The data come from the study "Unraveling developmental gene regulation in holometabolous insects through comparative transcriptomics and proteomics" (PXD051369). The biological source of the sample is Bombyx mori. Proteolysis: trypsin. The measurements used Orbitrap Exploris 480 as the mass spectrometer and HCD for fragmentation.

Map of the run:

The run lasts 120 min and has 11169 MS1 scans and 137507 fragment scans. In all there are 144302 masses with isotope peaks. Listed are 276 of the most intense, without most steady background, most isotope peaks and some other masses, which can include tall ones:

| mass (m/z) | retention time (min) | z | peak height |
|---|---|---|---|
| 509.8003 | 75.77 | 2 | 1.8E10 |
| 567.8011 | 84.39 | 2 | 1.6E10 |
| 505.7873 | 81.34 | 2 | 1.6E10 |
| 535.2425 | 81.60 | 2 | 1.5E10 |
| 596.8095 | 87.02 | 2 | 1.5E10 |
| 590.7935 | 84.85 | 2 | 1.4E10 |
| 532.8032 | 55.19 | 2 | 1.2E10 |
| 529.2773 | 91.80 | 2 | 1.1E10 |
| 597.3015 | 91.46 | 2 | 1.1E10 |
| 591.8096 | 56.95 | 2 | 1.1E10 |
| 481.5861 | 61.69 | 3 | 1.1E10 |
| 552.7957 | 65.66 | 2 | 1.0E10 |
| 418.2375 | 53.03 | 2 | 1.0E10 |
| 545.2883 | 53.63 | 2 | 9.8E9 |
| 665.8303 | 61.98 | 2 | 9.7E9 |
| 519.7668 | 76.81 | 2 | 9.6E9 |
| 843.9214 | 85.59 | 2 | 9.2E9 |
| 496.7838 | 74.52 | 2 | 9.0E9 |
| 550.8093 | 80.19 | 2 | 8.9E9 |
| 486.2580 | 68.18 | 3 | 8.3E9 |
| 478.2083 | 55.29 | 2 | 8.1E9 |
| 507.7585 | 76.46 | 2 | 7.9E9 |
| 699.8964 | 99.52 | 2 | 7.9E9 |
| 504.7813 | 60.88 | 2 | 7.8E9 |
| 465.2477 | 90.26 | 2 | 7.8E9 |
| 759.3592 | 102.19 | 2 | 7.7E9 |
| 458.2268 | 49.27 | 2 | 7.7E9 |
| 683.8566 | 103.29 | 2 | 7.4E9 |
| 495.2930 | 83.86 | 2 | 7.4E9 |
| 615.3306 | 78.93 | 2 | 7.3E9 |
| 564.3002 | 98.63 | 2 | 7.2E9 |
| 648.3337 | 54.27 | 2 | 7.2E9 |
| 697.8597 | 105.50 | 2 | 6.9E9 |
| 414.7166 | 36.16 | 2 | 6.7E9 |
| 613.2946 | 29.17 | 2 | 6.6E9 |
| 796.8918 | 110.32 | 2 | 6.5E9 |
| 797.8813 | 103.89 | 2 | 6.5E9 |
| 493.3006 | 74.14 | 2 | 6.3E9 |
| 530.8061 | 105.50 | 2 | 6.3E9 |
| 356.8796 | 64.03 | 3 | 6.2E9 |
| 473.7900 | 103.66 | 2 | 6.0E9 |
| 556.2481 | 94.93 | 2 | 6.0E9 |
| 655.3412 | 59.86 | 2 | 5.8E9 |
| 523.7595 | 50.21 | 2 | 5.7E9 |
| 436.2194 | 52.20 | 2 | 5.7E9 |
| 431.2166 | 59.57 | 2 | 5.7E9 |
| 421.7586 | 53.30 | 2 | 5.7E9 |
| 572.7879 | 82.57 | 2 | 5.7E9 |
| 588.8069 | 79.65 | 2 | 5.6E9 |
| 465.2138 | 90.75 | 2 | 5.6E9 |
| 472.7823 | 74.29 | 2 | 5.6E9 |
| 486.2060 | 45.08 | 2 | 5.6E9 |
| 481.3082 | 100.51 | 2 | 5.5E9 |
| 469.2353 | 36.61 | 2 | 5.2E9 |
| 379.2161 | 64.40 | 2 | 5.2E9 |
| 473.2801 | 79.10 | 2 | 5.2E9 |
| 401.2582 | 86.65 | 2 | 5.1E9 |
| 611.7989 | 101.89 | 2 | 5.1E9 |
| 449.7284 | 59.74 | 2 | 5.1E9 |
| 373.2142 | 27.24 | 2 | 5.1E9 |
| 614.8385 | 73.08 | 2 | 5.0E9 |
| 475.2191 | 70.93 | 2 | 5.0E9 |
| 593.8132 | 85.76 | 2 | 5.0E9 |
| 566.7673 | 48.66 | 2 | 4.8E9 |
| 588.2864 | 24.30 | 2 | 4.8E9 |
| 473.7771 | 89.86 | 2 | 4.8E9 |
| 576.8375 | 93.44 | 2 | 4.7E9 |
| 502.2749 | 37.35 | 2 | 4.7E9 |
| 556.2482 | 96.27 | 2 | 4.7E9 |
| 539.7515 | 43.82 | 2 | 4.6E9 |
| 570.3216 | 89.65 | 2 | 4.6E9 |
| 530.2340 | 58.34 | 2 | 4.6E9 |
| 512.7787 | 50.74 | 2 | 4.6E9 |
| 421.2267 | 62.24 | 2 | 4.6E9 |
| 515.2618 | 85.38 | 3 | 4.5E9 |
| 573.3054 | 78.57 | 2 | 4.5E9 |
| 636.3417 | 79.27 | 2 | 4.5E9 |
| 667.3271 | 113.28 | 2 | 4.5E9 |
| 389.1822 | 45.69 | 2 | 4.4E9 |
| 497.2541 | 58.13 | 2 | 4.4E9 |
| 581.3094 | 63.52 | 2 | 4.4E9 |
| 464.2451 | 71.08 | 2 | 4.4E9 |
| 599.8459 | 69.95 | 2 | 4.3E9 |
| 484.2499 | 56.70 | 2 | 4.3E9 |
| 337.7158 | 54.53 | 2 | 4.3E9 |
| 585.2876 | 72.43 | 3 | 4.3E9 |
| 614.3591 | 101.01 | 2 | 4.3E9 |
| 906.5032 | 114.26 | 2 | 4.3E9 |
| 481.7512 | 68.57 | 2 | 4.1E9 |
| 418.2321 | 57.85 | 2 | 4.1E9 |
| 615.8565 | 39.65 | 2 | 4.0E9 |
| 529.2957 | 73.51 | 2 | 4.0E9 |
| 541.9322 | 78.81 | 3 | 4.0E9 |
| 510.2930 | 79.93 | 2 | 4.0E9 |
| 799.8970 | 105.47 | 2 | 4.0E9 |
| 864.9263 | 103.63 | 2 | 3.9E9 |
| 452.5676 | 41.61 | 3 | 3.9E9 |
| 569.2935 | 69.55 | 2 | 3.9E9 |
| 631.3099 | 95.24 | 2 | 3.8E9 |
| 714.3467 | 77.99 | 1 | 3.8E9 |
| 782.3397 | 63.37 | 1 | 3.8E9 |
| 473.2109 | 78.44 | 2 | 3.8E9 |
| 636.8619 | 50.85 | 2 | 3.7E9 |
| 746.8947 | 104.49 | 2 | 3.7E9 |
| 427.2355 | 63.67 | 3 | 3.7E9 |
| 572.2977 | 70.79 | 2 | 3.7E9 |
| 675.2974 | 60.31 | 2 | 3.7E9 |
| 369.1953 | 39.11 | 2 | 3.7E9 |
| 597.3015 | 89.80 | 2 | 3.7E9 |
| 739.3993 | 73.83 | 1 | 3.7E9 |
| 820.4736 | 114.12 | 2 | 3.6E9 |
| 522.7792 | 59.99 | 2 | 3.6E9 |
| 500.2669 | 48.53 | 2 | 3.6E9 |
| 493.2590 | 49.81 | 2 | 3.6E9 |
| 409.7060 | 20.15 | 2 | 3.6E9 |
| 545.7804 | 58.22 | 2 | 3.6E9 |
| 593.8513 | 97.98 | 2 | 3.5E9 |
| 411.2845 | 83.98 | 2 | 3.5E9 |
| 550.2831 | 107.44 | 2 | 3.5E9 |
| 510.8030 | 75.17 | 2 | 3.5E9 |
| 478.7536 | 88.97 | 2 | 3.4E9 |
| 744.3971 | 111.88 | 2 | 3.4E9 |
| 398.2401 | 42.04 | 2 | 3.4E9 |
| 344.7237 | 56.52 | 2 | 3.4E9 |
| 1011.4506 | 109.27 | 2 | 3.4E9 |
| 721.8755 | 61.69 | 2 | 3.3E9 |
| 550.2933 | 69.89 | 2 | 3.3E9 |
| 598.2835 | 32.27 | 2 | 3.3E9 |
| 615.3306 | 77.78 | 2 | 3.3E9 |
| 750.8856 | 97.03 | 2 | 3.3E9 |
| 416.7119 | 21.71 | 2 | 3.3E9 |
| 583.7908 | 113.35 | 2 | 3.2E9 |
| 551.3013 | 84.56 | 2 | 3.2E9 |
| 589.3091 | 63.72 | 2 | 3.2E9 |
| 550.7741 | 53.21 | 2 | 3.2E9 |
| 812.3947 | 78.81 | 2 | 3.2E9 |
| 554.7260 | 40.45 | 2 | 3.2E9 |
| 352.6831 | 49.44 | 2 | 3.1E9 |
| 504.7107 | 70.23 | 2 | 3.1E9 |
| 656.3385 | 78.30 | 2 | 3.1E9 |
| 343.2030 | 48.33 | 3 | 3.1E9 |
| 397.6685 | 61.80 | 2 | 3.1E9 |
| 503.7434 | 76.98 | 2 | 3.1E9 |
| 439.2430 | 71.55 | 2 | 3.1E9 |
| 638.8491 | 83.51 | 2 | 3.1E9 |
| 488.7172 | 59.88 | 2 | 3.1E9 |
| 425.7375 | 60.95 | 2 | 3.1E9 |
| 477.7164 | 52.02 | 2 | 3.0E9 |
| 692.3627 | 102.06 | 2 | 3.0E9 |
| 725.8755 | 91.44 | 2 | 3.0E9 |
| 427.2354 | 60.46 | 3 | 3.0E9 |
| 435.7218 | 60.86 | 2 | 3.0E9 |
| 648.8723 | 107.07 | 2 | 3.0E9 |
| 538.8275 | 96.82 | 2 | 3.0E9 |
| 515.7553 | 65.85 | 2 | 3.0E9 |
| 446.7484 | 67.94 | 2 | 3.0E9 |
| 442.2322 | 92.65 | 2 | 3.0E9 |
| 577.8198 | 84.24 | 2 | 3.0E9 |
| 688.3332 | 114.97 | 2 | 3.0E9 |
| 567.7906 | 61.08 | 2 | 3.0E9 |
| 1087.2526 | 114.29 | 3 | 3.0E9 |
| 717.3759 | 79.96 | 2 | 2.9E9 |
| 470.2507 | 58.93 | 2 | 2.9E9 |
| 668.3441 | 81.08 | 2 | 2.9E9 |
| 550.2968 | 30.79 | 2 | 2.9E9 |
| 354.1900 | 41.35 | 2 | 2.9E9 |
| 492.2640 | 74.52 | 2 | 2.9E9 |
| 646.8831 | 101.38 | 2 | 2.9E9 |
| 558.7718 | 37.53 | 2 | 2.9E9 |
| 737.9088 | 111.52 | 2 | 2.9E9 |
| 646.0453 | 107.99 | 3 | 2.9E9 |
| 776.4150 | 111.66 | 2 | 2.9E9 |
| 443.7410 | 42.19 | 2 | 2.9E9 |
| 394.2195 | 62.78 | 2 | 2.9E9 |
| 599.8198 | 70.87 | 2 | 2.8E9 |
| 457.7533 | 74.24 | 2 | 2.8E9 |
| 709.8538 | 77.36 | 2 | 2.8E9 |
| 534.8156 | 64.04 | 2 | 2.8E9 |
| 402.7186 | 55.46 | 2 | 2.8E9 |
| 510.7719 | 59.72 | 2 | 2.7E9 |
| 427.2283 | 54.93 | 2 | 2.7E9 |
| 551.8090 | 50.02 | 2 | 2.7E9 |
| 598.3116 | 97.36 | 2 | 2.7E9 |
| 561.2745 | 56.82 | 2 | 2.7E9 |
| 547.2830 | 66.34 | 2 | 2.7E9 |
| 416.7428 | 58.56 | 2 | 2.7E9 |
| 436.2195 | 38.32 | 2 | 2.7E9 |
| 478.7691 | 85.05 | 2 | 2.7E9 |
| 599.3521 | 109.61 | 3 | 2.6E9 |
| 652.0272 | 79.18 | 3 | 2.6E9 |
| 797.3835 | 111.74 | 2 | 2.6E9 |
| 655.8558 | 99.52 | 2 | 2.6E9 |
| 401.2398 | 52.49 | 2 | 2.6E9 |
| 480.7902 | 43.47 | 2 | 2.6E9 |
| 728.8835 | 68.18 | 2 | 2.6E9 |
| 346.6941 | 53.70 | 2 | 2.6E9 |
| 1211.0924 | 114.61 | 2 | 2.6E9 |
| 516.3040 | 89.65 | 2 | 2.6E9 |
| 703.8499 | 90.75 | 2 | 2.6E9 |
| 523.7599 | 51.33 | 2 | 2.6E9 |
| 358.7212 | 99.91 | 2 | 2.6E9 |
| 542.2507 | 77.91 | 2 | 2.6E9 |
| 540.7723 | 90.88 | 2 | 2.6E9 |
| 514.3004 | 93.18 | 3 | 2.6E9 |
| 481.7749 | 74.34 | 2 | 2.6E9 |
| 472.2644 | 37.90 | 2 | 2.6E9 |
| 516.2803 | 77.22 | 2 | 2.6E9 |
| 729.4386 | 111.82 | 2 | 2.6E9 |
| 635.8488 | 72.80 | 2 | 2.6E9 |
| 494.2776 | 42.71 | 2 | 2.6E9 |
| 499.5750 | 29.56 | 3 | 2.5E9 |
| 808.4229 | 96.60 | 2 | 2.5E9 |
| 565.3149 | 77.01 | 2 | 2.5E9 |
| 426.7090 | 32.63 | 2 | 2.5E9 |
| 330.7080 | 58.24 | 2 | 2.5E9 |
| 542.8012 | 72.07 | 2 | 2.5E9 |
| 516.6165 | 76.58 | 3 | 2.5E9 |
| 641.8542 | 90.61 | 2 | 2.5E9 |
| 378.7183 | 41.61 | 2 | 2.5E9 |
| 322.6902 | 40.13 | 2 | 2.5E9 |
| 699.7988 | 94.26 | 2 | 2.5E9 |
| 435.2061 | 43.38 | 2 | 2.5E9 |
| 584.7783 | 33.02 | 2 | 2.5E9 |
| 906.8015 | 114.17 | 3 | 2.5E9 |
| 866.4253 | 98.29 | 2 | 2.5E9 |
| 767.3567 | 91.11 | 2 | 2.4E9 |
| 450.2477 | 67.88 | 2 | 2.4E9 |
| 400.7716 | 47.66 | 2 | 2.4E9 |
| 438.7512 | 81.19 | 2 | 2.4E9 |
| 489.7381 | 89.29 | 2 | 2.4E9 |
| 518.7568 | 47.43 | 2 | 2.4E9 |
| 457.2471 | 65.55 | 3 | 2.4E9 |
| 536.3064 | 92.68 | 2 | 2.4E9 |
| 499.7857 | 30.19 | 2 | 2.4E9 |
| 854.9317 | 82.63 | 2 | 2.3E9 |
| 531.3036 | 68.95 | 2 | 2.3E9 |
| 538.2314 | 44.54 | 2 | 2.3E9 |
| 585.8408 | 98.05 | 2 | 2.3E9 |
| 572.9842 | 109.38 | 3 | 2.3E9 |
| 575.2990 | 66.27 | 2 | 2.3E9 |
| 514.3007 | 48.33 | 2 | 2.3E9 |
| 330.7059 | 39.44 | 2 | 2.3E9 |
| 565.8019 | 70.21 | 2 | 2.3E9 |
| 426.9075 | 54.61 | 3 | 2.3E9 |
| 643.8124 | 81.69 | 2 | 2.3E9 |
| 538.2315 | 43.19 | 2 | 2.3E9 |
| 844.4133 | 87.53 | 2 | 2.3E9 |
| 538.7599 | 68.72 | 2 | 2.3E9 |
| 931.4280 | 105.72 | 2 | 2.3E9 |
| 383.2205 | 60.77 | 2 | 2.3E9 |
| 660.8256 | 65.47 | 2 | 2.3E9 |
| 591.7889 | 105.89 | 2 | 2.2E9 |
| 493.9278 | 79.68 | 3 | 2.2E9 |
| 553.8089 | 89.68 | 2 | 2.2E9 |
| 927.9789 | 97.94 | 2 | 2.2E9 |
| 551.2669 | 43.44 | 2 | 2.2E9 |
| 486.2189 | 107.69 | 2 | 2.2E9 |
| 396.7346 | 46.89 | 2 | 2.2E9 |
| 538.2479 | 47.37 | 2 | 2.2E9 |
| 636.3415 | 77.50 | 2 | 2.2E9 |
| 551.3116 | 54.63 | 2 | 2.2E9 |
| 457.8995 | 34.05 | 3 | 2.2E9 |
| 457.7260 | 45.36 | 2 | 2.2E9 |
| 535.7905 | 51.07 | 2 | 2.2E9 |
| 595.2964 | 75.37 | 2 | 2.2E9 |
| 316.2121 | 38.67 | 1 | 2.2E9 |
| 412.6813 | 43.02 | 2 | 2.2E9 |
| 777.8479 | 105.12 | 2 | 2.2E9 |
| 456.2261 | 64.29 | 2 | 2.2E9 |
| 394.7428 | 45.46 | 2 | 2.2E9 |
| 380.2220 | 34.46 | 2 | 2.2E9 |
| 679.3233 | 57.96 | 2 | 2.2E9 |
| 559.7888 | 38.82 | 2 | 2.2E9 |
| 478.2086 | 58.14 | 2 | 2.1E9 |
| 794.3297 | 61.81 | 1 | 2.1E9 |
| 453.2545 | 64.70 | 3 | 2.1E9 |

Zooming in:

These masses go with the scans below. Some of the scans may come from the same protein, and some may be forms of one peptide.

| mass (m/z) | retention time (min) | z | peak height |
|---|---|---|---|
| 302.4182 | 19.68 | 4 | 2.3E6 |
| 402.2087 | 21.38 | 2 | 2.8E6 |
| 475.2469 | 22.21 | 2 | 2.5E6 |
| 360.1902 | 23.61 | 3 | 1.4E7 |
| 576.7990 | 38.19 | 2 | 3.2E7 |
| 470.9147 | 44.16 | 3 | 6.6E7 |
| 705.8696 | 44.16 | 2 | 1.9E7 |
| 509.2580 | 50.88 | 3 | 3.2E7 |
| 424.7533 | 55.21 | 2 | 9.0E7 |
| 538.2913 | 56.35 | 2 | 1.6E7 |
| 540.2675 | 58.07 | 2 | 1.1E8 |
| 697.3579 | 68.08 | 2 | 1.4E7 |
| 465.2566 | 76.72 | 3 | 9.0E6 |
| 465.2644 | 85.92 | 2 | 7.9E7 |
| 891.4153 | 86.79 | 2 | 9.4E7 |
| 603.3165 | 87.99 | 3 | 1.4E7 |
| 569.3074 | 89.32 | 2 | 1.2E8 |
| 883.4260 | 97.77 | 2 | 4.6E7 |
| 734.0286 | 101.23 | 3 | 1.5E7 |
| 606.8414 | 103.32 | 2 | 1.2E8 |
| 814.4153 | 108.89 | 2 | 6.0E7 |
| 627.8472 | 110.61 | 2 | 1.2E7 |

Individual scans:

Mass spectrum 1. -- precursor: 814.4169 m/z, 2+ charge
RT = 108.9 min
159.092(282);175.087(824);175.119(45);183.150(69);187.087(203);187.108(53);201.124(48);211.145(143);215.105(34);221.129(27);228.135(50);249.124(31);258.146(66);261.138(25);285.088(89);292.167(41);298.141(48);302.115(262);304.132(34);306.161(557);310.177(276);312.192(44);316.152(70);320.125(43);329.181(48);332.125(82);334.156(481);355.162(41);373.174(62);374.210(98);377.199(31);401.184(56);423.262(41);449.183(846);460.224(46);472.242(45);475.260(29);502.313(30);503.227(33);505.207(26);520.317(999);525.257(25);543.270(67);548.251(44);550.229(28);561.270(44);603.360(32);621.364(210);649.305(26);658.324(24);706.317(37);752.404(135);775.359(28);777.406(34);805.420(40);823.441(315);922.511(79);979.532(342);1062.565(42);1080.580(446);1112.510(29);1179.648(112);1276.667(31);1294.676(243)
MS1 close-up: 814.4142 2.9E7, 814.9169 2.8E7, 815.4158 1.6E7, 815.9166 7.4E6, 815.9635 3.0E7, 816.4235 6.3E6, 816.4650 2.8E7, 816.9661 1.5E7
Candidates, best first:
- FWDVTGVAMTPLYK (0.99)
Protein: Lethal giant larvae homologue 2 domain-containing protein (A0A8R1WGK2)
Labelled peaks: 159.092: imm W; 183.150: int. PL-CO; 187.108: int. DV-CO; 201.124: int. VT; 211.145: int. PL; 215.105: int. DV; 228.135: int. GVA; 258.146: int. VTG; 292.167: y2-H2O; 298.141: int. DVT-H2O; 302.115: int. WD; 304.132: int. AMT; 306.161: a2; 310.177: y2; 312.192: int. TPL; 316.152: int. DVT; 329.181: int. TGVA; 334.156: b2; 373.174: int. DVTG; 374.210: int. PLY; 401.184: int. WDV; 423.262: y3; 449.183: b3; 475.260: int. TPLY; 520.317: y4; 548.251: b4; 621.364: y5; 649.305: b5; 706.317: b6; 752.404: y6; 823.441: y7; 922.511: y8; 979.532: y9; 1062.565: y10-H2O; 1080.580: y10; 1179.648: y11; 1276.667: y12-H2O; 1294.676: y12

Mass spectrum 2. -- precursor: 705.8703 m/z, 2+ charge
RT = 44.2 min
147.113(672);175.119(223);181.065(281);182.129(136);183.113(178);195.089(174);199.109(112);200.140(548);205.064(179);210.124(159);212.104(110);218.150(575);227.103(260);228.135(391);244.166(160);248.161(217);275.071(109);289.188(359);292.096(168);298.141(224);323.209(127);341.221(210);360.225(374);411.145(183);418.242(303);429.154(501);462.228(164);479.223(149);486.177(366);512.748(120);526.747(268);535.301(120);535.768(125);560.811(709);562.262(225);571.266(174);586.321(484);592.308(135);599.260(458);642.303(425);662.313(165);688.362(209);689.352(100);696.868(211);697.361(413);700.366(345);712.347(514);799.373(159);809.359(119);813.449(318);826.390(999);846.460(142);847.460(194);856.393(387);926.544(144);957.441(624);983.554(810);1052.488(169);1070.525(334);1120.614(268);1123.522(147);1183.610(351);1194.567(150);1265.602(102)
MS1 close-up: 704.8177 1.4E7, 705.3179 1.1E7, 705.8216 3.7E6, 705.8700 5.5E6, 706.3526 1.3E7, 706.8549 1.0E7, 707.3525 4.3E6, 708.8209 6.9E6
Candidates, best first:
- QVLLTGHEDGSVR (0.99)
Protein: Lethal giant larvae homologue 2 domain-containing protein (A0A8R1WGK2)
Labelled peaks: 175.119: y1; 200.140: a2; 210.124: b2-H2O; 228.135: b2; 323.209: b3-H2O; 341.221: b3; 418.242: y4; 479.223: y9^2; 535.768: y10^2; 592.308: y11^2; 662.313: y6; 696.868: p-H2O^2; 697.361: p-NH3^2; 799.373: y7; 856.393: y8; 957.441: y9; 1070.525: y10; 1183.610: y11

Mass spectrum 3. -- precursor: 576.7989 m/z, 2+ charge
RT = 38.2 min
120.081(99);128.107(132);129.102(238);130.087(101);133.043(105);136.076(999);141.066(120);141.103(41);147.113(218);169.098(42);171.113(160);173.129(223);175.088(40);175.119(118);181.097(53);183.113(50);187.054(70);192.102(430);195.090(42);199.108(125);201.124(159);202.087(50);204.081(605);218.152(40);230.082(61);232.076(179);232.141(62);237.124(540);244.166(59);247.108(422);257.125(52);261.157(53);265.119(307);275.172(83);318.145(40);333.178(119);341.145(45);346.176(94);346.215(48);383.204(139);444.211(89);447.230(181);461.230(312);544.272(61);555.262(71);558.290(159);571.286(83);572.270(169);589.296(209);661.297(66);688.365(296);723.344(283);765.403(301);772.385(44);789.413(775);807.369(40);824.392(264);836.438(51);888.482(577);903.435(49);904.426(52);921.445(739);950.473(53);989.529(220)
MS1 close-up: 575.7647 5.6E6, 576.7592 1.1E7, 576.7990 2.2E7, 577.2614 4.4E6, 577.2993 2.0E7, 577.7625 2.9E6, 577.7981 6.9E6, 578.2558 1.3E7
Candidates, best first:
- YTVTVQQGEK (0.99)
Protein: Lethal giant larvae homologue 2 domain-containing protein (A0A8R1WGK2)
Labelled peaks: 129.102: y1-H2O; 130.087: y1-NH3; 136.076: imm Y; 147.113: y1; 173.129: int. TV-CO; 183.113: int. TV-H2O; 201.124: int. TV; 237.124: a2; 247.108: b2-H2O; 257.125: int. QQ; 265.119: b2; 333.178: y3; 346.176: b3-H2O; 444.211: y4-NH3; 447.230: b4-H2O; 571.286: y5-H2O; 572.270: y5-NH3; 589.296: y5; 688.365: y6; 772.385: y7-NH3; 789.413: y7; 888.482: y8; 989.529: y9
Likely co-fragmented peptide: YGPAPLAHDGR, 2+, precursor 577.29. Ions: 175.119: y1; 232.141: y2; 318.145: b3; 555.262: y5; 765.403: y7; 836.438: y8

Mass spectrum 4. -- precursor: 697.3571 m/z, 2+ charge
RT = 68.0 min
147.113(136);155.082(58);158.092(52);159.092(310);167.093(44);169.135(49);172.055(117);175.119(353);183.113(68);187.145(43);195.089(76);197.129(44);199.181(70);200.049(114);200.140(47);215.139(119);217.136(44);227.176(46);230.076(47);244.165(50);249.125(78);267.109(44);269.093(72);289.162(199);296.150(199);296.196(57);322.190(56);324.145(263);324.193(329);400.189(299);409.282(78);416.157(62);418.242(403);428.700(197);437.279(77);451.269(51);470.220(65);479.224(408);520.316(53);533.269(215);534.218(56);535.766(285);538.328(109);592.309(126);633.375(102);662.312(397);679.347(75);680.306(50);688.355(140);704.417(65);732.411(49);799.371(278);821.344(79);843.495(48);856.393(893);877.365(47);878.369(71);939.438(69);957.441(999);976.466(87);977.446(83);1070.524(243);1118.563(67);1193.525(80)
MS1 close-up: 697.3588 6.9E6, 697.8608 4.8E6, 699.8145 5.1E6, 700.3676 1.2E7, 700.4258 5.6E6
Compared with scan 2, the neutral mass is about 17.03 Da lighter. Shared peaks include scan 2's y6, y7, y8, y9, y9^2, y10, y10^2 and y11^2. Shifted by that mass: scan 2's b3 to 324.193.
Candidates, best first:
- [Gln->pyro-Glu]-QVLLTGHEDGSVR (0.99)
Protein: Lethal giant larvae homologue 2 domain-containing protein (A0A8R1WGK2)
Labelled peaks: 158.092: y1-NH3; 167.093: int. GH-CO; 175.119: y1; 183.113: a2; 187.145: int. LT-CO; 195.089: int. GH; 197.129: int. LT-H2O; 199.181: int. LL-CO; 215.139: int. LT; 227.176: int. LL; 267.109: int. HE; 296.196: a3; 324.193: b3; 400.189: y7^2; 409.282: a4; 418.242: y4; 428.700: y8^2; 437.279: b4; 470.220: y9-H2O^2; 479.224: y9^2; 520.316: b5-H2O; 533.269: y5; 535.766: y10^2; 538.328: b5; 592.309: y11^2; 662.312: y6; 688.355: p-H2O^2; 732.411: b7; 799.371: y7; 856.393: y8; 939.438: y9-H2O; 957.441: y9; 1070.524: y10

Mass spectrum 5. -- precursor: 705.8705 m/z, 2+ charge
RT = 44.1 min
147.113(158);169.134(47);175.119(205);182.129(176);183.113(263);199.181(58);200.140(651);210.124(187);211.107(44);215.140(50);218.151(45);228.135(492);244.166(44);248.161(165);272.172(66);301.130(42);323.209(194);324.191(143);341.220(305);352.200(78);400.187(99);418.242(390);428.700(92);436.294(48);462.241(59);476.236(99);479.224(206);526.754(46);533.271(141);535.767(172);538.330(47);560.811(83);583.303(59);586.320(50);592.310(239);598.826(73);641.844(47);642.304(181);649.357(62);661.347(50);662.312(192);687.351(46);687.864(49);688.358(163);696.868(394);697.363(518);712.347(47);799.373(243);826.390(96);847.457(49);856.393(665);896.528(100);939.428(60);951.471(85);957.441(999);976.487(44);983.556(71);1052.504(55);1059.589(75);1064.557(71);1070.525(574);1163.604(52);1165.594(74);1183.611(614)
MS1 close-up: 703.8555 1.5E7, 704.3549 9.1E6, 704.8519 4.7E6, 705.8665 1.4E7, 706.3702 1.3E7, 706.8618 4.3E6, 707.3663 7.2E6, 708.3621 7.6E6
Same precursor as scan 2 and at about the same time. Recurring here: that scan's y7, y8, y9, y9^2, y10, y10^2, y11 and y11^2.
Candidates, best first:
- QVLLTGHEDGSVR (0.99)
Protein: Lethal giant larvae homologue 2 domain-containing protein (A0A8R1WGK2)
Labelled peaks: 175.119: y1; 200.140: a2; 210.124: b2-H2O; 211.107: b2-NH3; 215.140: int. LT; 228.135: b2; 323.209: b3-H2O; 324.191: b3-NH3; 341.220: b3; 400.187: y7^2; 418.242: y4; 428.700: y8^2; 436.294: b4-H2O; 479.224: y9^2; 533.271: y5; 535.767: y10^2; 538.330: b5-NH3; 583.303: y11-H2O^2; 592.310: y11^2; 641.844: y12^2; 662.312: y6; 696.868: p-H2O^2; 697.363: p-NH3^2; 799.373: y7; 856.393: y8; 939.428: y9-H2O; 957.441: y9; 1070.525: y10; 1165.594: y11-H2O; 1183.611: y11

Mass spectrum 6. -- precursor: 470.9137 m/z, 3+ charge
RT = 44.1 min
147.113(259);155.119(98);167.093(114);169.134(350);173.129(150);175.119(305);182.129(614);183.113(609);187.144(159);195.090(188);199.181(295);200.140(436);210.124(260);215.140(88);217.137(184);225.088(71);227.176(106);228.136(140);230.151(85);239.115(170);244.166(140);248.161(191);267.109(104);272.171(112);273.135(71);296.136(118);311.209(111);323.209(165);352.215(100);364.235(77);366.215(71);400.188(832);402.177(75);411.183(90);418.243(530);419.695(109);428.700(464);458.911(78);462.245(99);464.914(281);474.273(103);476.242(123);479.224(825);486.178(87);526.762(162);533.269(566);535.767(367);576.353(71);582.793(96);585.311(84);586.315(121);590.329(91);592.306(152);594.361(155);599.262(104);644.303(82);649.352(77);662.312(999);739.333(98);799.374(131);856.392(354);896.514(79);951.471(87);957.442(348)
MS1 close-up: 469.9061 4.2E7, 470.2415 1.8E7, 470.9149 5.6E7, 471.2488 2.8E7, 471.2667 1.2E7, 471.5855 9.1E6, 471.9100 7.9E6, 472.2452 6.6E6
The same neutral mass as scan 2, in a different charge state and at about the same time. The peaks in common include that scan's y4, y6, y7, y8, y9, y9^2, y10^2 and y11^2.
Candidates, best first:
- QVLLTGHEDGSVR (0.90)
Protein: Lethal giant larvae homologue 2 domain-containing protein (A0A8R1WGK2)
Labelled peaks: 167.093: int. GH-CO; 175.119: y1; 187.144: int. LT-CO; 195.090: int. GH; 199.181: int. LL-CO; 200.140: a2; 210.124: b2-H2O; 215.140: int. LT; 227.176: int. LL; 228.136: b2; 239.115: int. HE-CO; 267.109: int. HE; 296.136: int. TGH; 323.209: b3-H2O; 366.215: b7-H2O^2; 400.188: y7^2; 418.243: y4; 419.695: y8-H2O^2; 428.700: y8^2; 464.914: p-H2O^3; 479.224: y9^2; 526.762: y10-H2O^2; 533.269: y5; 535.767: y10^2; 592.306: y11^2; 594.361: b6-H2O; 644.303: y6-H2O; 662.312: y6; 799.374: y7; 856.392: y8; 957.442: y9

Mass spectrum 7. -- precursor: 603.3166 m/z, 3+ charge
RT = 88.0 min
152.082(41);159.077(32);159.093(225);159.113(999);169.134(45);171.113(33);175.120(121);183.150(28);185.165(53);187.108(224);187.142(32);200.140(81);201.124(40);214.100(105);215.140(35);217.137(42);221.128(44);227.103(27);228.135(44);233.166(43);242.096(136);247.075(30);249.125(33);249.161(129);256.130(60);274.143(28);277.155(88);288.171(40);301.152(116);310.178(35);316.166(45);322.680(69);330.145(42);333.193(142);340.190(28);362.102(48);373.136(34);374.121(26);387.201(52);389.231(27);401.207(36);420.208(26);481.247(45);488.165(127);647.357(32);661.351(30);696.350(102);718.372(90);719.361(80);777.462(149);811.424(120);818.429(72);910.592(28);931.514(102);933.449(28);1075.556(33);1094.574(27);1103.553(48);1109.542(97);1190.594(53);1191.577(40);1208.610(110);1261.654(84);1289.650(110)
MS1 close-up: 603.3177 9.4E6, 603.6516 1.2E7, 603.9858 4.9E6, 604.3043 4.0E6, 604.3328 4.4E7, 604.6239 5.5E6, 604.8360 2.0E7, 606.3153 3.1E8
Candidates, best first:
- SVSVNIVSDRDGFVWK (0.90)
Protein: Lethal giant larvae homologue 2 domain-containing protein (A0A8R1WGK2)
Labelled peaks: 159.093: imm W; 159.113: a2; 187.108: b2; 200.140: int. NI-CO; 228.135: int. NI; 256.130: b3-H2O; 274.143: b3; 301.152: int. SVN; 316.166: y2-NH3; 333.193: y2; 661.351: y11^2; 718.372: y12^2; 811.424: y14^2; 1109.542: y9; 1190.594: y10-H2O; 1191.577: y10-NH3; 1208.610: y10

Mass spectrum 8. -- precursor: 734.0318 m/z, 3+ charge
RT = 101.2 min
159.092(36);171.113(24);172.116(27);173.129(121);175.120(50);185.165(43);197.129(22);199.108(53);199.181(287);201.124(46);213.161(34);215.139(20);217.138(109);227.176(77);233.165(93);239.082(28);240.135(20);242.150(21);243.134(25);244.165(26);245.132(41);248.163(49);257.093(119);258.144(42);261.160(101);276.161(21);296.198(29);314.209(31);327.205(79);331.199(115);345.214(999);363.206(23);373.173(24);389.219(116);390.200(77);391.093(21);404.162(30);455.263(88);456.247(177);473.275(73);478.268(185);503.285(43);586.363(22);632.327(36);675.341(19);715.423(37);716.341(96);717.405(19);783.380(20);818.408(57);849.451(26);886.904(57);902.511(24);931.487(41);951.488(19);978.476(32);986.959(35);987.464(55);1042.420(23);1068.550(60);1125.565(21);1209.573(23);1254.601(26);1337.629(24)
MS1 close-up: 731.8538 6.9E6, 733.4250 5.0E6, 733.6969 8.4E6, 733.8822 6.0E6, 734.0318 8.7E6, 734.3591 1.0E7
Candidates, best first:
- LISLC[Carbamidomethyl]DDNSLHLWEINEK at M+1 (0.99)
Protein: Lethal giant larvae homologue 2 domain-containing protein (A0A8R1WGK2)
Labelled peaks: 159.092: imm W; 199.181: a2; 227.176: b2; 258.144: y2-H2O; 296.198: b3-H2O; 314.209: b3; 373.173: y3-NH3; 390.200: y3; 391.093: int. C[Carbamidomethyl]DD; 503.285: y4; 632.327: y5; 818.408: y6; 886.904: y14^2; 931.487: y7; 986.959: y16^2; 987.464: y16^2 isotope; 1068.550: y8

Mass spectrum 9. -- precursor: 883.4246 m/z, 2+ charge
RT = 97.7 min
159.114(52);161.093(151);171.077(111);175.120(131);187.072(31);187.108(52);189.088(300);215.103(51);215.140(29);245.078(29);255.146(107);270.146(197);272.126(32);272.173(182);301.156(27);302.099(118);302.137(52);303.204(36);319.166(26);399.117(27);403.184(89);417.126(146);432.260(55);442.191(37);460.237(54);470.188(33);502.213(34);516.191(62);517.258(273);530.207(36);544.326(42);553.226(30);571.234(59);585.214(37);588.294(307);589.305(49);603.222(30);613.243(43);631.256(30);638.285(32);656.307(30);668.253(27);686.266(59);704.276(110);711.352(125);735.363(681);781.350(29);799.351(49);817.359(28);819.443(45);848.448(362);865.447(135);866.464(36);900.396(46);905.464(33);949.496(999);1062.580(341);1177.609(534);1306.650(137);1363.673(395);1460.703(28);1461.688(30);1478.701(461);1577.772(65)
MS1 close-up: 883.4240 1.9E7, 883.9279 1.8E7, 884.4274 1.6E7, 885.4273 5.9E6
Candidates, best first:
- TSVDGEDITIFAGGMPR (0.99)
Protein: Lethal giant larvae homologue 2 domain-containing protein (A0A8R1WGK2)
Labelled peaks: 159.114: int. SV-CO; 161.093: a2; 171.077: b2-H2O; 175.120: y1; 187.072: int. GE; 187.108: int. SV; 189.088: b2; 215.103: int. VD; 215.140: int. IT; 245.078: int. ED; 255.146: y2-NH3; 270.146: b3-H2O; 272.126: int. VDG; 272.173: y2; 302.099: int. DGE; 302.137: int. SVD; 403.184: b4; 417.126: int. DGED; 442.191: b5-H2O; 460.237: y4; 517.258: y5; 571.234: b6-H2O; 588.294: y6; 589.305: y11^2; 686.266: b7-H2O; 704.276: b7; 735.363: y7; 799.351: b8-H2O; 817.359: b8; 848.448: y8; 900.396: b9-H2O; 949.496: y9; 1062.580: y10; 1177.609: y11; 1306.650: y12; 1363.673: y13; 1478.701: y14; 1577.772: y15

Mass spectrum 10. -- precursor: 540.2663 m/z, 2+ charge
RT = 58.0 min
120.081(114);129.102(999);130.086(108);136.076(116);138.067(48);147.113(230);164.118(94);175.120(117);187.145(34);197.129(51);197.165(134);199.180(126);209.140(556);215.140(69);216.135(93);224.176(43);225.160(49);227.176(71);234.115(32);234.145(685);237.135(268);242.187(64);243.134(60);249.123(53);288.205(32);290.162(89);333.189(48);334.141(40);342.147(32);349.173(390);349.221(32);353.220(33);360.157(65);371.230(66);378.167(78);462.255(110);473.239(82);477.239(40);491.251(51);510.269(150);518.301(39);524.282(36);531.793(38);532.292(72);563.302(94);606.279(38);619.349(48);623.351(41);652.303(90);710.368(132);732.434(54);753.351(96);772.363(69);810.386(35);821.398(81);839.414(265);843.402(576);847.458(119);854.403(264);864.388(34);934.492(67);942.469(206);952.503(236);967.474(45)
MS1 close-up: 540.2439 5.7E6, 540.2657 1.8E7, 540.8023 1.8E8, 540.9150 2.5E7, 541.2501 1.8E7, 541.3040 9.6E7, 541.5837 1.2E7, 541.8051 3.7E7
Candidates, best first:
- HVAFDFTSR (0.99)
Protein: Lethal giant larvae homologue 2 domain-containing protein (A0A8R1WGK2)
Labelled peaks: 120.081: imm F; 175.120: y1; 209.140: a2; 237.135: b2; 290.162: b3-H2O; 334.141: int. AFD; 510.269: y4; 772.363: y6; 843.402: y7; 942.469: y8

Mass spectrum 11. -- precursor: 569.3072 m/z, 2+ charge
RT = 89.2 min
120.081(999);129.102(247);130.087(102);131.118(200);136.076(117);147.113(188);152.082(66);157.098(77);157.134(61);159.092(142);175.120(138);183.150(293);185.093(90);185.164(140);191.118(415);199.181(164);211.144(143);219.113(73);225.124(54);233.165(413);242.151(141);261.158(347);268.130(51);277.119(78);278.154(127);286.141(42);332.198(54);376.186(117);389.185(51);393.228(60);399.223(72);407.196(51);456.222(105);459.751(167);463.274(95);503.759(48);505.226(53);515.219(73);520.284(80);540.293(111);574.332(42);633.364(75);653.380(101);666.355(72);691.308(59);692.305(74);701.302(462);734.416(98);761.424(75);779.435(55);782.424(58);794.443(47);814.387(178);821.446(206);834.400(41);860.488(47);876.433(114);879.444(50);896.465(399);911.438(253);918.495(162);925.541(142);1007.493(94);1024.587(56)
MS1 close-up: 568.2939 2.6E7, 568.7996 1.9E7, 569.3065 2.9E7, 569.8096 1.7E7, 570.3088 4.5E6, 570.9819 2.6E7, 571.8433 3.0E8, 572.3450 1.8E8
Candidates, best first:
- LQNELFAFR (0.98)
Protein: Lethal giant larvae homologue 2 domain-containing protein (A0A8R1WGK2)
Labelled peaks: 120.081: imm F; 175.120: y1; 225.124: b2-NH3; 242.151: b2; 332.198: int. LFA; 393.228: y3; 503.759: y8-H2O^2; 540.293: y4; 653.380: y5; 782.424: y6; 879.444: y7-NH3; 896.465: y7; 1007.493: y8-NH3
Likely co-fragmented peptide: AFPSTLIEMK, 2+, precursor 568.80. Ions: 147.113: y1; 219.113: b2; 278.154: y2; 407.196: y3; 520.284: y4; 633.364: y5; 734.416: y6; 821.446: y7; 918.495: y8

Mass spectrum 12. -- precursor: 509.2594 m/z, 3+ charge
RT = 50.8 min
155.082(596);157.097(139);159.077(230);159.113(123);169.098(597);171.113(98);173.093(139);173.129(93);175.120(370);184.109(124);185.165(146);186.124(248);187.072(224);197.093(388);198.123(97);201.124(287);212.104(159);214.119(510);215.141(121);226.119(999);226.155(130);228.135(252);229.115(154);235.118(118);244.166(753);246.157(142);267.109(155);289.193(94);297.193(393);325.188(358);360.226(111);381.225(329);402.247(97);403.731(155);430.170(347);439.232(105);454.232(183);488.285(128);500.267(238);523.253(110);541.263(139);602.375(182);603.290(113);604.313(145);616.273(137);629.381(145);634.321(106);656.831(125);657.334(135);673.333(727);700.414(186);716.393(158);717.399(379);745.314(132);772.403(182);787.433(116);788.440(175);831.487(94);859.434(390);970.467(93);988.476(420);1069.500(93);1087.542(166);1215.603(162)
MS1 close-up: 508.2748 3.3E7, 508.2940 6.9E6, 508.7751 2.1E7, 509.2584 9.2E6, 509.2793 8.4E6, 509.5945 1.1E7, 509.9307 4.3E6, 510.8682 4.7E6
Candidates, best first:
- VNPGAVESVYEHPK (0.99)
Protein: Lethal giant larvae homologue 2 domain-containing protein (A0A8R1WGK2)
Labelled peaks: 186.124: a2; 197.093: b2-NH3; 214.119: b2; 226.119: int. PGA; 226.155: y2-H2O; 228.135: int. GAV; 244.166: y2; 325.188: int. PGAV; 381.225: y3; 430.170: int. YEH; 439.232: b5; 454.232: int. PGAVE; 541.263: int. PGAVES; 656.831: y12^2; 657.334: y12^2 isotope; 673.333: y5; 772.403: y6; 859.434: y7; 970.467: y8-H2O; 988.476: y8; 1087.542: y9; 1215.603: y11

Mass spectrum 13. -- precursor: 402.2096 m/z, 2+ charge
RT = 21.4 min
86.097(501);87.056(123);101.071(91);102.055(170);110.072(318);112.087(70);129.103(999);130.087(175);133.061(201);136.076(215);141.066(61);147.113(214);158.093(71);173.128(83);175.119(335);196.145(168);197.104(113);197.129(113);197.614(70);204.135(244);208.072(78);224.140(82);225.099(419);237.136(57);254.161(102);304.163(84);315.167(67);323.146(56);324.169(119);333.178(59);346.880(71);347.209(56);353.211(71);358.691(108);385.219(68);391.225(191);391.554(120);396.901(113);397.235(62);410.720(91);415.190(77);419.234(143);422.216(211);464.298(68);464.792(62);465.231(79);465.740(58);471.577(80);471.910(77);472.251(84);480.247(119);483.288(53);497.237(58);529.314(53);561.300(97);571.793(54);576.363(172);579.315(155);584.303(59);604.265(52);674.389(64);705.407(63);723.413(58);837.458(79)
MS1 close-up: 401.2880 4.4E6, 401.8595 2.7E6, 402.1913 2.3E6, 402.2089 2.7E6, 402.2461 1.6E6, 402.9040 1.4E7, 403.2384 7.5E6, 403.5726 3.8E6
Candidates, best first:
- SHVFEGK (0.90)
Protein: Lethal giant larvae homologue 2 domain-containing protein (A0A8R1WGK2)
Labelled peaks: 102.055: imm E; 110.072: imm H; 129.103: y1-H2O; 130.087: y1-NH3; 147.113: y1; 197.104: a2; 204.135: y2; 225.099: b2; 315.167: y3-H2O; 324.169: b3; 333.178: y3; 358.691: y6^2; 480.247: y4; 561.300: y5-H2O; 579.315: y5

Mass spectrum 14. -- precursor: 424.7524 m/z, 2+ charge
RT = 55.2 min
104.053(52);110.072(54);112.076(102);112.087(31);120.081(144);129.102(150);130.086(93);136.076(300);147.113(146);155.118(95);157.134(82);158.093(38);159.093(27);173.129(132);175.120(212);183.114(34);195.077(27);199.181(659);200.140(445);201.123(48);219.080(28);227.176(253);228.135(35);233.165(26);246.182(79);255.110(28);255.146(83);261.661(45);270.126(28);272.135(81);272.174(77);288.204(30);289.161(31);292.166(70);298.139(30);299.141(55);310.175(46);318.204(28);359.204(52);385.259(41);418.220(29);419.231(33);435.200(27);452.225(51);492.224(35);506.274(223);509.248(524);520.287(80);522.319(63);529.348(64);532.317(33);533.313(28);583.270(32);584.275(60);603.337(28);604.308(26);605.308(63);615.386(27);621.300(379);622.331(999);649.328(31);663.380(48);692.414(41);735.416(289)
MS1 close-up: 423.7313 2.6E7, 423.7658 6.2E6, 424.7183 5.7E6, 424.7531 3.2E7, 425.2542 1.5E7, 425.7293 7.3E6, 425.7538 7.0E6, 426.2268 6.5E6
Candidates, best first:
- ILIGYNR (0.98)
Protein: Lethal giant larvae homologue 2 domain-containing protein (A0A8R1WGK2)
Labelled peaks: 112.087: imm R-NH3; 136.076: imm Y; 158.093: y1-NH3; 175.120: y1; 199.181: a2; 227.176: b2; 272.135: y2-NH3; 289.161: y2; 435.200: y3-NH3; 452.225: y3; 492.224: y4-NH3; 509.248: y4; 605.308: y5-NH3; 622.331: y5; 735.416: y6

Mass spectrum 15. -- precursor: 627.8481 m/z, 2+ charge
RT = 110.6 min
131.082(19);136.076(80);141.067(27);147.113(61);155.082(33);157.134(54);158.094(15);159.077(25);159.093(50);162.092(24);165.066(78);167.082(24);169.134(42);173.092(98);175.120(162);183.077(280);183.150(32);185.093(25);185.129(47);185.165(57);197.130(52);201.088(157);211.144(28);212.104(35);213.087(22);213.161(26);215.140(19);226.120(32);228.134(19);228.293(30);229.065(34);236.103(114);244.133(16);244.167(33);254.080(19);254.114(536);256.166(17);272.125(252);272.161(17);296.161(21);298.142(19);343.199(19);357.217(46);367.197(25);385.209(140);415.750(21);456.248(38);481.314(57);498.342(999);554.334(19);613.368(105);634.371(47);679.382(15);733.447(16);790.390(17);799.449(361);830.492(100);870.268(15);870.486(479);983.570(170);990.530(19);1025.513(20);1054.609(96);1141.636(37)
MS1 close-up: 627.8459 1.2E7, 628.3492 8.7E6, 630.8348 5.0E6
Candidates, best first:
- [Acetyl]-ASALAWDPLLR (0.85)
Protein: Lethal giant larvae homologue 2 domain-containing protein (A0A8R1WGK2)
Labelled peaks: 131.082: int. SA-CO; 141.067: int. SA-H2O; 157.134: int. AL-CO; 158.094: y1-NH3; 159.077: int. SA; 159.093: imm W; 173.092: a2; 175.120: y1; 183.077: b2-H2O; 183.150: int. PL-CO; 185.093: int. DP-CO; 185.129: int. AL; 201.088: b2; 211.144: int. PL; 213.087: int. DP; 244.133: a3; 254.114: b3-H2O; 256.166: int. ALA; 272.125: b3; 272.161: int. SAL; 343.199: int. SALA; 357.217: a4; 367.197: b4-H2O; 385.209: b4; 456.248: b5; 481.314: y4-NH3; 498.342: y4; 613.368: y5; 799.449: y6; 870.486: y7; 983.570: y8; 1054.609: y9; 1141.636: y10

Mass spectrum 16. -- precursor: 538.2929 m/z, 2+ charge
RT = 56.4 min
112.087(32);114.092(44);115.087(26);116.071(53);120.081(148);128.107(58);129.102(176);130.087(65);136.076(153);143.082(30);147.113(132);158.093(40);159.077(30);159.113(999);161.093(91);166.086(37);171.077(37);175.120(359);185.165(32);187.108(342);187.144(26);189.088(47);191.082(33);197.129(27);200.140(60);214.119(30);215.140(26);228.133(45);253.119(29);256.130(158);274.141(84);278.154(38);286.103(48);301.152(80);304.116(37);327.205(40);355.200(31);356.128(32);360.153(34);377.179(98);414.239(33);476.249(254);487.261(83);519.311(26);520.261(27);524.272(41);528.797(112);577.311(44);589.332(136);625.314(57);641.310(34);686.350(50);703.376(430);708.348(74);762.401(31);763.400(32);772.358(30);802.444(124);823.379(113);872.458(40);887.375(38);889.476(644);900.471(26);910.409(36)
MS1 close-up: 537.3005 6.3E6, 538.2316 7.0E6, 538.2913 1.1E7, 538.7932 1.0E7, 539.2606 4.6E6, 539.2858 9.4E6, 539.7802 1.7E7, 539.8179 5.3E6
Against scan 7, the neutral mass is about 732.36 Da lighter. Shared peaks include that scan's b2 and b3. Moved by the same mass: that scan's y9 to 377.179 (y3 here), y10 to 476.249 (y4 here).
Candidates, best first:
- SVSVNIVSDR (0.99)
Protein: Lethal giant larvae homologue 2 domain-containing protein (A0A8R1WGK2)
Labelled peaks: 112.087: imm R-NH3; 158.093: y1-NH3; 159.113: a2; 175.120: y1; 187.108: b2; 200.140: int. NI-CO; 214.119: int. VN; 228.133: int. NI; 256.130: b3-H2O; 274.141: b3; 301.152: int. SVN; 327.205: int. VNI; 355.200: b4-H2O; 360.153: y3-NH3; 377.179: y3; 414.239: int. SVNI; 476.249: y4; 589.332: y5; 686.350: y6-NH3; 703.376: y6; 802.444: y7; 872.458: y8-NH3; 889.476: y8

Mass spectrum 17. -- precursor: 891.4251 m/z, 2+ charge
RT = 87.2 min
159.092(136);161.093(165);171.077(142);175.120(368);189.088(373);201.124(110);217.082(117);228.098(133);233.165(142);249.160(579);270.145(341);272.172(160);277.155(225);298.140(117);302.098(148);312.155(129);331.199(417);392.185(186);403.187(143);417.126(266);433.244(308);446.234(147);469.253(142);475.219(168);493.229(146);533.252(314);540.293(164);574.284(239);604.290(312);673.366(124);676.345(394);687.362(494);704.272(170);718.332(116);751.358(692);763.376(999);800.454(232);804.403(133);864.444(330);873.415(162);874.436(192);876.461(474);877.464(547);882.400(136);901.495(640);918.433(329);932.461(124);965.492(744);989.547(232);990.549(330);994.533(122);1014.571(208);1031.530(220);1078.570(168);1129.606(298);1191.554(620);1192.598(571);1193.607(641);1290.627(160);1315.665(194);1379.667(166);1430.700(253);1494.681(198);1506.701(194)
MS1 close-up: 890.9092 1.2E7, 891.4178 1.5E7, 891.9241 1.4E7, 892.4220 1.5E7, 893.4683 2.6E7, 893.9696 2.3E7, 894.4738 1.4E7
Compared with scan 9, this peptide measures about 16.00 Da heavier. Shared peaks include scan 9's b2, b4, b7, y1 and y2. Shifted by that mass: scan 9's y5 to 533.252, y6 to 604.290, y7 to 751.358, y8 to 864.444, y9 to 965.492.
Candidates, best first:
- TSVDGEDITIFAGGM[Oxidation]PR (0.99)
Protein: Lethal giant larvae homologue 2 domain-containing protein (A0A8R1WGK2)
Labelled peaks: 161.093: a2; 171.077: b2-H2O; 175.120: y1; 189.088: b2; 270.145: b3-H2O; 272.172: y2; 302.098: int. DGE; 403.187: b4; 417.126: int. DGED; 433.244: int. TIFA; 469.253: y5-CH4SO; 533.252: y5; 540.293: y6-CH4SO; 604.290: y6; 687.362: y7-CH4SO; 704.272: b7; 751.358: y7; 864.444: y8; 901.495: y9-CH4SO; 965.492: y9; 1014.571: y10-CH4SO; 1078.570: y10; 1129.606: y11-CH4SO; 1193.607: y11; 1315.665: y13-CH4SO; 1379.667: y13; 1430.700: y14-CH4SO; 1494.681: y14

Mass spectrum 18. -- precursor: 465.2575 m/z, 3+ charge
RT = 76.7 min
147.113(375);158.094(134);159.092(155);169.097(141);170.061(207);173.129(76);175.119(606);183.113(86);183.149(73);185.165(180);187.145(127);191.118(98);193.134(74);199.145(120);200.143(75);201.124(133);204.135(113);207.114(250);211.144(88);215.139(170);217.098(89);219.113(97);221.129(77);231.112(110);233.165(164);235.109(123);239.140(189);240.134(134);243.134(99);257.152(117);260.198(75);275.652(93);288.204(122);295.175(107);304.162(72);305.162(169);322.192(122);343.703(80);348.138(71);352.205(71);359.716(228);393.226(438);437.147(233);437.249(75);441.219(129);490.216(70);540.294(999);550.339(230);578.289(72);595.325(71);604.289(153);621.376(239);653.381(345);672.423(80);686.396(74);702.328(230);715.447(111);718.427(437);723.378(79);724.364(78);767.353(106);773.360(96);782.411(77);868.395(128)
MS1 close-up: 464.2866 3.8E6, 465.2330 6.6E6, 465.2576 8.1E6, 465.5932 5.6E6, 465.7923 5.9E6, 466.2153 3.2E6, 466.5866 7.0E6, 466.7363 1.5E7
Compared with scan 11, this peptide measures about 256.15 Da heavier. The peaks in common include scan 11's y1, y3, y4 and y5.
Candidates, best first:
- QKLQNELFAFR (0.98)
Protein: Lethal giant larvae homologue 2 domain-containing protein (A0A8R1WGK2)
Labelled peaks: 158.094: y1-NH3; 175.119: y1; 240.134: b2-NH3; 305.162: y2-NH3; 322.192: y2; 393.226: y3; 540.294: y4; 595.325: b5-NH3; 653.381: y5; 723.378: b6-H2O; 724.364: b6-NH3

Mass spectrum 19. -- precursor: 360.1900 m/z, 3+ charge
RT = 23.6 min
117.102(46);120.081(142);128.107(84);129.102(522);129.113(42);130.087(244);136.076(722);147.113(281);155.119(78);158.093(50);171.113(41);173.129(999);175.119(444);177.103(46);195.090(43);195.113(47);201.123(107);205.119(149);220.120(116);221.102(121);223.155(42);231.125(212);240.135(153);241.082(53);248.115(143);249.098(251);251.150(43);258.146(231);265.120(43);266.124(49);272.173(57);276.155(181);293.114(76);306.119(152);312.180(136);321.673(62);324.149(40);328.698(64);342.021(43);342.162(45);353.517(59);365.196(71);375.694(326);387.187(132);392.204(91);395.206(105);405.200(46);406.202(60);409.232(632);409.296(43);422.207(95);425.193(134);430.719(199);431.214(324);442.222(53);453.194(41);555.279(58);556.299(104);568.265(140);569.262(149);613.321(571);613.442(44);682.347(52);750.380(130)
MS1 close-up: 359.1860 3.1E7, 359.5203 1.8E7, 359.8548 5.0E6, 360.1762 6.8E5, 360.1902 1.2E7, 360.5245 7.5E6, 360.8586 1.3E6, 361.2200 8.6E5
Candidates, best first:
- TVQHGFPHR (0.99)
Protein: Lethal giant larvae homologue 2 domain-containing protein (A0A8R1WGK2)
Labelled peaks: 120.081: imm F; 129.113: imm R; 158.093: y1-NH3; 173.129: a2; 175.119: y1; 201.123: b2; 205.119: y3^2; 266.124: int. QH; 312.180: y2; 365.196: int. VQH; 375.694: y6^2; 392.204: y3-NH3; 409.232: y3; 431.214: y7-NH3^2; 556.299: y4; 613.321: y5; 750.380: y6

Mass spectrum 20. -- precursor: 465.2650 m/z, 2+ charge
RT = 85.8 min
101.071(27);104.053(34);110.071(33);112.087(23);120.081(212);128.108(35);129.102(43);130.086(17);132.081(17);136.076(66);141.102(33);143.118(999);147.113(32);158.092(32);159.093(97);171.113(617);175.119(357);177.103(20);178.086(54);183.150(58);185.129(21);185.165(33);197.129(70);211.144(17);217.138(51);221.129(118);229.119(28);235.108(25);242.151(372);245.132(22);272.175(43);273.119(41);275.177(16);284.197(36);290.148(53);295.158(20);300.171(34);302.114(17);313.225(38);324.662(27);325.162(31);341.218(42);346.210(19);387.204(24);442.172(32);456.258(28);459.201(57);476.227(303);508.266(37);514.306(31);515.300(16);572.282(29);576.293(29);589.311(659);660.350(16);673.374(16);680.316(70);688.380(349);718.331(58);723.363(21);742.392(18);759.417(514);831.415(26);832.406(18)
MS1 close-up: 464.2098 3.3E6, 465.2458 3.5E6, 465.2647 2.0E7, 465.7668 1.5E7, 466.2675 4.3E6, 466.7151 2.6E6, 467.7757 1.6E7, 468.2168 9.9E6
Candidates, best first:
- GLAVLWDR (0.99)
Protein: Lethal giant larvae homologue 2 domain-containing protein (A0A8R1WGK2)
Labelled peaks: 112.087: imm R-NH3; 143.118: a2; 158.092: y1-NH3; 159.093: imm W; 171.113: b2; 175.119: y1; 185.129: int. LA; 242.151: b3; 272.175: int. LW-CO; 273.119: y2-NH3; 284.197: int. LAV; 290.148: y2; 295.158: y4^2; 300.171: int. LW; 302.114: int. WD; 313.225: a4; 341.218: b4; 456.258: p-H2O^2; 459.201: y3-NH3; 476.227: y3; 572.282: y4-NH3; 589.311: y4; 688.380: y5; 742.392: y6-NH3; 759.417: y6

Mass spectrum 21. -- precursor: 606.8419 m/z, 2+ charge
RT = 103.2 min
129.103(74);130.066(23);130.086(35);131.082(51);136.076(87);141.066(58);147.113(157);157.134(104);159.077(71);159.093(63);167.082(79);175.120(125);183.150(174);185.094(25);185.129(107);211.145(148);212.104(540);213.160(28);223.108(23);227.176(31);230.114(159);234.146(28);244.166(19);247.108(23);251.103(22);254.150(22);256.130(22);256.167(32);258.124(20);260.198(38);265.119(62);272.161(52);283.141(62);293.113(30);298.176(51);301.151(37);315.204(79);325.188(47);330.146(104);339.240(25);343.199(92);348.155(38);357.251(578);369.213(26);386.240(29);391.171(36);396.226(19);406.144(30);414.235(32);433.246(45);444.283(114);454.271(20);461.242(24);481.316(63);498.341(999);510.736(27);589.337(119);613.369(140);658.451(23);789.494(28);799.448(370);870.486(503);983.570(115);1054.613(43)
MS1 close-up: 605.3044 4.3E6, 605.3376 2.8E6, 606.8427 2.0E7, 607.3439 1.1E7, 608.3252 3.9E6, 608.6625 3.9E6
Relative to scan 15, the neutral mass is about 42.01 Da lighter. Shared peaks include scan 15's y1, y4, y5, y6, y7, y8 and y9. Moved by the same mass: that scan's b2 to 159.077, b3 to 230.114, b4 to 343.199, b5 to 414.235.
Candidates, best first:
- ASALAWDPLLR (0.99)
Protein: Lethal giant larvae homologue 2 domain-containing protein (A0A8R1WGK2)
Labelled peaks: 131.082: a2; 141.066: b2-H2O; 157.134: int. AL-CO; 159.077: b2; 159.093: imm W; 175.120: y1; 183.150: int. PL-CO; 185.129: int. AL; 211.145: int. PL; 212.104: b3-H2O; 227.176: int. LL; 230.114: b3; 254.150: int. SAL-H2O; 256.167: int. ALA; 258.124: int. AW; 272.161: int. SAL; 315.204: a4; 325.188: b4-H2O; 343.199: b4; 386.240: a5; 396.226: b5-H2O; 414.235: b5; 481.316: y4-NH3; 498.341: y4; 613.369: y5; 799.448: y6; 870.486: y7; 983.570: y8; 1054.613: y9

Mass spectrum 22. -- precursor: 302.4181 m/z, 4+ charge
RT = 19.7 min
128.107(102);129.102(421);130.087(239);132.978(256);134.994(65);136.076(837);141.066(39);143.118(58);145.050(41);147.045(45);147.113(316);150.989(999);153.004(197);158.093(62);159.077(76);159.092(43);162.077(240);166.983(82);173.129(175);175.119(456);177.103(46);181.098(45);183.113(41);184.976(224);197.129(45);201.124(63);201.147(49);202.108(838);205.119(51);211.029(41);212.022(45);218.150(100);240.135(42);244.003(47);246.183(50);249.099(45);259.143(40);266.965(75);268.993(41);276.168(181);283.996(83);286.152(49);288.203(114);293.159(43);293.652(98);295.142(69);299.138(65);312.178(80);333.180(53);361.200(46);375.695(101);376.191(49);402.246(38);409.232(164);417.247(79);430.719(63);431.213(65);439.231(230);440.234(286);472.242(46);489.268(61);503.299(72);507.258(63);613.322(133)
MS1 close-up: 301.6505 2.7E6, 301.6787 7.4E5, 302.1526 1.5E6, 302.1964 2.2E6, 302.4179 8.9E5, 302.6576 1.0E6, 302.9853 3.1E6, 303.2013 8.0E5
Compared with scan 19, this peptide measures about 128.10 Da heavier. The peaks in common include scan 19's y1, y2, y3, y3^2, y5 and y6^2.
Candidates, best first:
- KTVQHGFPHR (0.90)
Protein: Lethal giant larvae homologue 2 domain-containing protein (A0A8R1WGK2)
Labelled peaks: 158.093: y1-NH3; 175.119: y1; 205.119: y3^2; 312.178: y2; 375.695: y6^2; 409.232: y3; 431.213: y7-NH3^2; 613.322: y5

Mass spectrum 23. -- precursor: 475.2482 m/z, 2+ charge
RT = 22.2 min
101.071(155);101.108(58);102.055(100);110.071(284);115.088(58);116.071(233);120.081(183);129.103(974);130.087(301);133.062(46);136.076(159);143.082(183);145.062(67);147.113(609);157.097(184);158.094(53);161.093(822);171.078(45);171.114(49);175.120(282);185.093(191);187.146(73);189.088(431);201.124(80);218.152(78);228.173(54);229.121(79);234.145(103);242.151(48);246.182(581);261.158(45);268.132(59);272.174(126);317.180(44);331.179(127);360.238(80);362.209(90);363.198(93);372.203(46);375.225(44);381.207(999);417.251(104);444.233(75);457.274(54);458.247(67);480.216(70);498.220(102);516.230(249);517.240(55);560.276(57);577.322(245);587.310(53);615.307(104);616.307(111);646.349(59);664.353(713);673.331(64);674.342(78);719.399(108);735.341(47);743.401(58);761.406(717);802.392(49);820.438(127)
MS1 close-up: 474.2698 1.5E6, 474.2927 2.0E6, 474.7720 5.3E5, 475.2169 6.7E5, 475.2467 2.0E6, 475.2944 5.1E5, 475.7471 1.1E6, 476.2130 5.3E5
Candidates, best first:
- TSPSTTEVK (0.99)
Protein: Lethal giant larvae homologue 2 domain-containing protein (A0A8R1WGK2)
Labelled peaks: 101.108: imm K; 102.055: imm E; 129.103: y1-H2O; 130.087: y1-NH3; 147.113: y1; 157.097: int. SP-CO; 161.093: a2; 171.078: b2-H2O; 185.093: int. SP; 189.088: b2; 201.124: int. EV-CO; 228.173: y2-H2O; 229.121: int. EV; 246.182: y2; 268.132: b3-H2O; 372.203: y7-H2O^2; 375.225: y3; 381.207: y7^2; 516.230: int. PSTTE; 577.322: y5; 646.349: y6-H2O; 664.353: y6; 743.401: y7-H2O; 761.406: y7

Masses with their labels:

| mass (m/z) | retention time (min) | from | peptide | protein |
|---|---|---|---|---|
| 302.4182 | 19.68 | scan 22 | KTVQHGFPHR | Lethal giant larvae homologue 2 domain-containing protein (A0A8R1WGK2) |
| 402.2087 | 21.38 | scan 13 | SHVFEGK | Lethal giant larvae homologue 2 domain-containing protein (A0A8R1WGK2) |
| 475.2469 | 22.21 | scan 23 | TSPSTTEVK | Lethal giant larvae homologue 2 domain-containing protein (A0A8R1WGK2) |
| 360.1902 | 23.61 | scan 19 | TVQHGFPHR | Lethal giant larvae homologue 2 domain-containing protein (A0A8R1WGK2) |
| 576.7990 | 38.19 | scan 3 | YTVTVQQGEK | Lethal giant larvae homologue 2 domain-containing protein (A0A8R1WGK2) |
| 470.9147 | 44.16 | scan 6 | QVLLTGHEDGSVR | Lethal giant larvae homologue 2 domain-containing protein (A0A8R1WGK2) |
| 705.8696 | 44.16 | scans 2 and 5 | QVLLTGHEDGSVR | Lethal giant larvae homologue 2 domain-containing protein (A0A8R1WGK2) |
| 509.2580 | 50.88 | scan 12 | VNPGAVESVYEHPK | Lethal giant larvae homologue 2 domain-containing protein (A0A8R1WGK2) |
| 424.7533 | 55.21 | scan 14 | ILIGYNR | Lethal giant larvae homologue 2 domain-containing protein (A0A8R1WGK2) |
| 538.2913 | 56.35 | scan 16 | SVSVNIVSDR | Lethal giant larvae homologue 2 domain-containing protein (A0A8R1WGK2) |
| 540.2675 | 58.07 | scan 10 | HVAFDFTSR | Lethal giant larvae homologue 2 domain-containing protein (A0A8R1WGK2) |
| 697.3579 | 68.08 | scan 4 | [Gln->pyro-Glu]-QVLLTGHEDGSVR | Lethal giant larvae homologue 2 domain-containing protein (A0A8R1WGK2) |
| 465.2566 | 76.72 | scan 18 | QKLQNELFAFR | Lethal giant larvae homologue 2 domain-containing protein (A0A8R1WGK2) |
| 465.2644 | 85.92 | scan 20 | GLAVLWDR | Lethal giant larvae homologue 2 domain-containing protein (A0A8R1WGK2) |
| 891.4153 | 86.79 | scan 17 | TSVDGEDITIFAGGM[Oxidation]PR | Lethal giant larvae homologue 2 domain-containing protein (A0A8R1WGK2) |
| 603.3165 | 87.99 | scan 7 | SVSVNIVSDRDGFVWK | Lethal giant larvae homologue 2 domain-containing protein (A0A8R1WGK2) |
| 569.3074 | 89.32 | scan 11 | LQNELFAFR | Lethal giant larvae homologue 2 domain-containing protein (A0A8R1WGK2) |
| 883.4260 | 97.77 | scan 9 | TSVDGEDITIFAGGMPR | Lethal giant larvae homologue 2 domain-containing protein (A0A8R1WGK2) |
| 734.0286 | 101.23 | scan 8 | LISLC[Carbamidomethyl]DDNSLHLWEINEK at M+1 | Lethal giant larvae homologue 2 domain-containing protein (A0A8R1WGK2) |
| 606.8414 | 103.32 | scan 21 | ASALAWDPLLR | Lethal giant larvae homologue 2 domain-containing protein (A0A8R1WGK2) |
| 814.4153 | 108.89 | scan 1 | FWDVTGVAMTPLYK | Lethal giant larvae homologue 2 domain-containing protein (A0A8R1WGK2) |
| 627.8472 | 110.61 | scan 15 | [Acetyl]-ASALAWDPLLR | Lethal giant larvae homologue 2 domain-containing protein (A0A8R1WGK2) |

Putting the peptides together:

- Scans 1, 2, 3, 4, 5, 6, 7, 8, 9, 10, 11, 12, 13, 14, 15, 16, 17, 18, 19, 20, 21, 22 and 23: 18 peptides of Lethal giant larvae homologue 2 domain-containing protein (A0A8R1WGK2). These scans cover residues 21-52, 96-113, 120-126, 181-194, 199-213, 285-301, 308-326, 450-476 and 550-574 of its 1105 residues.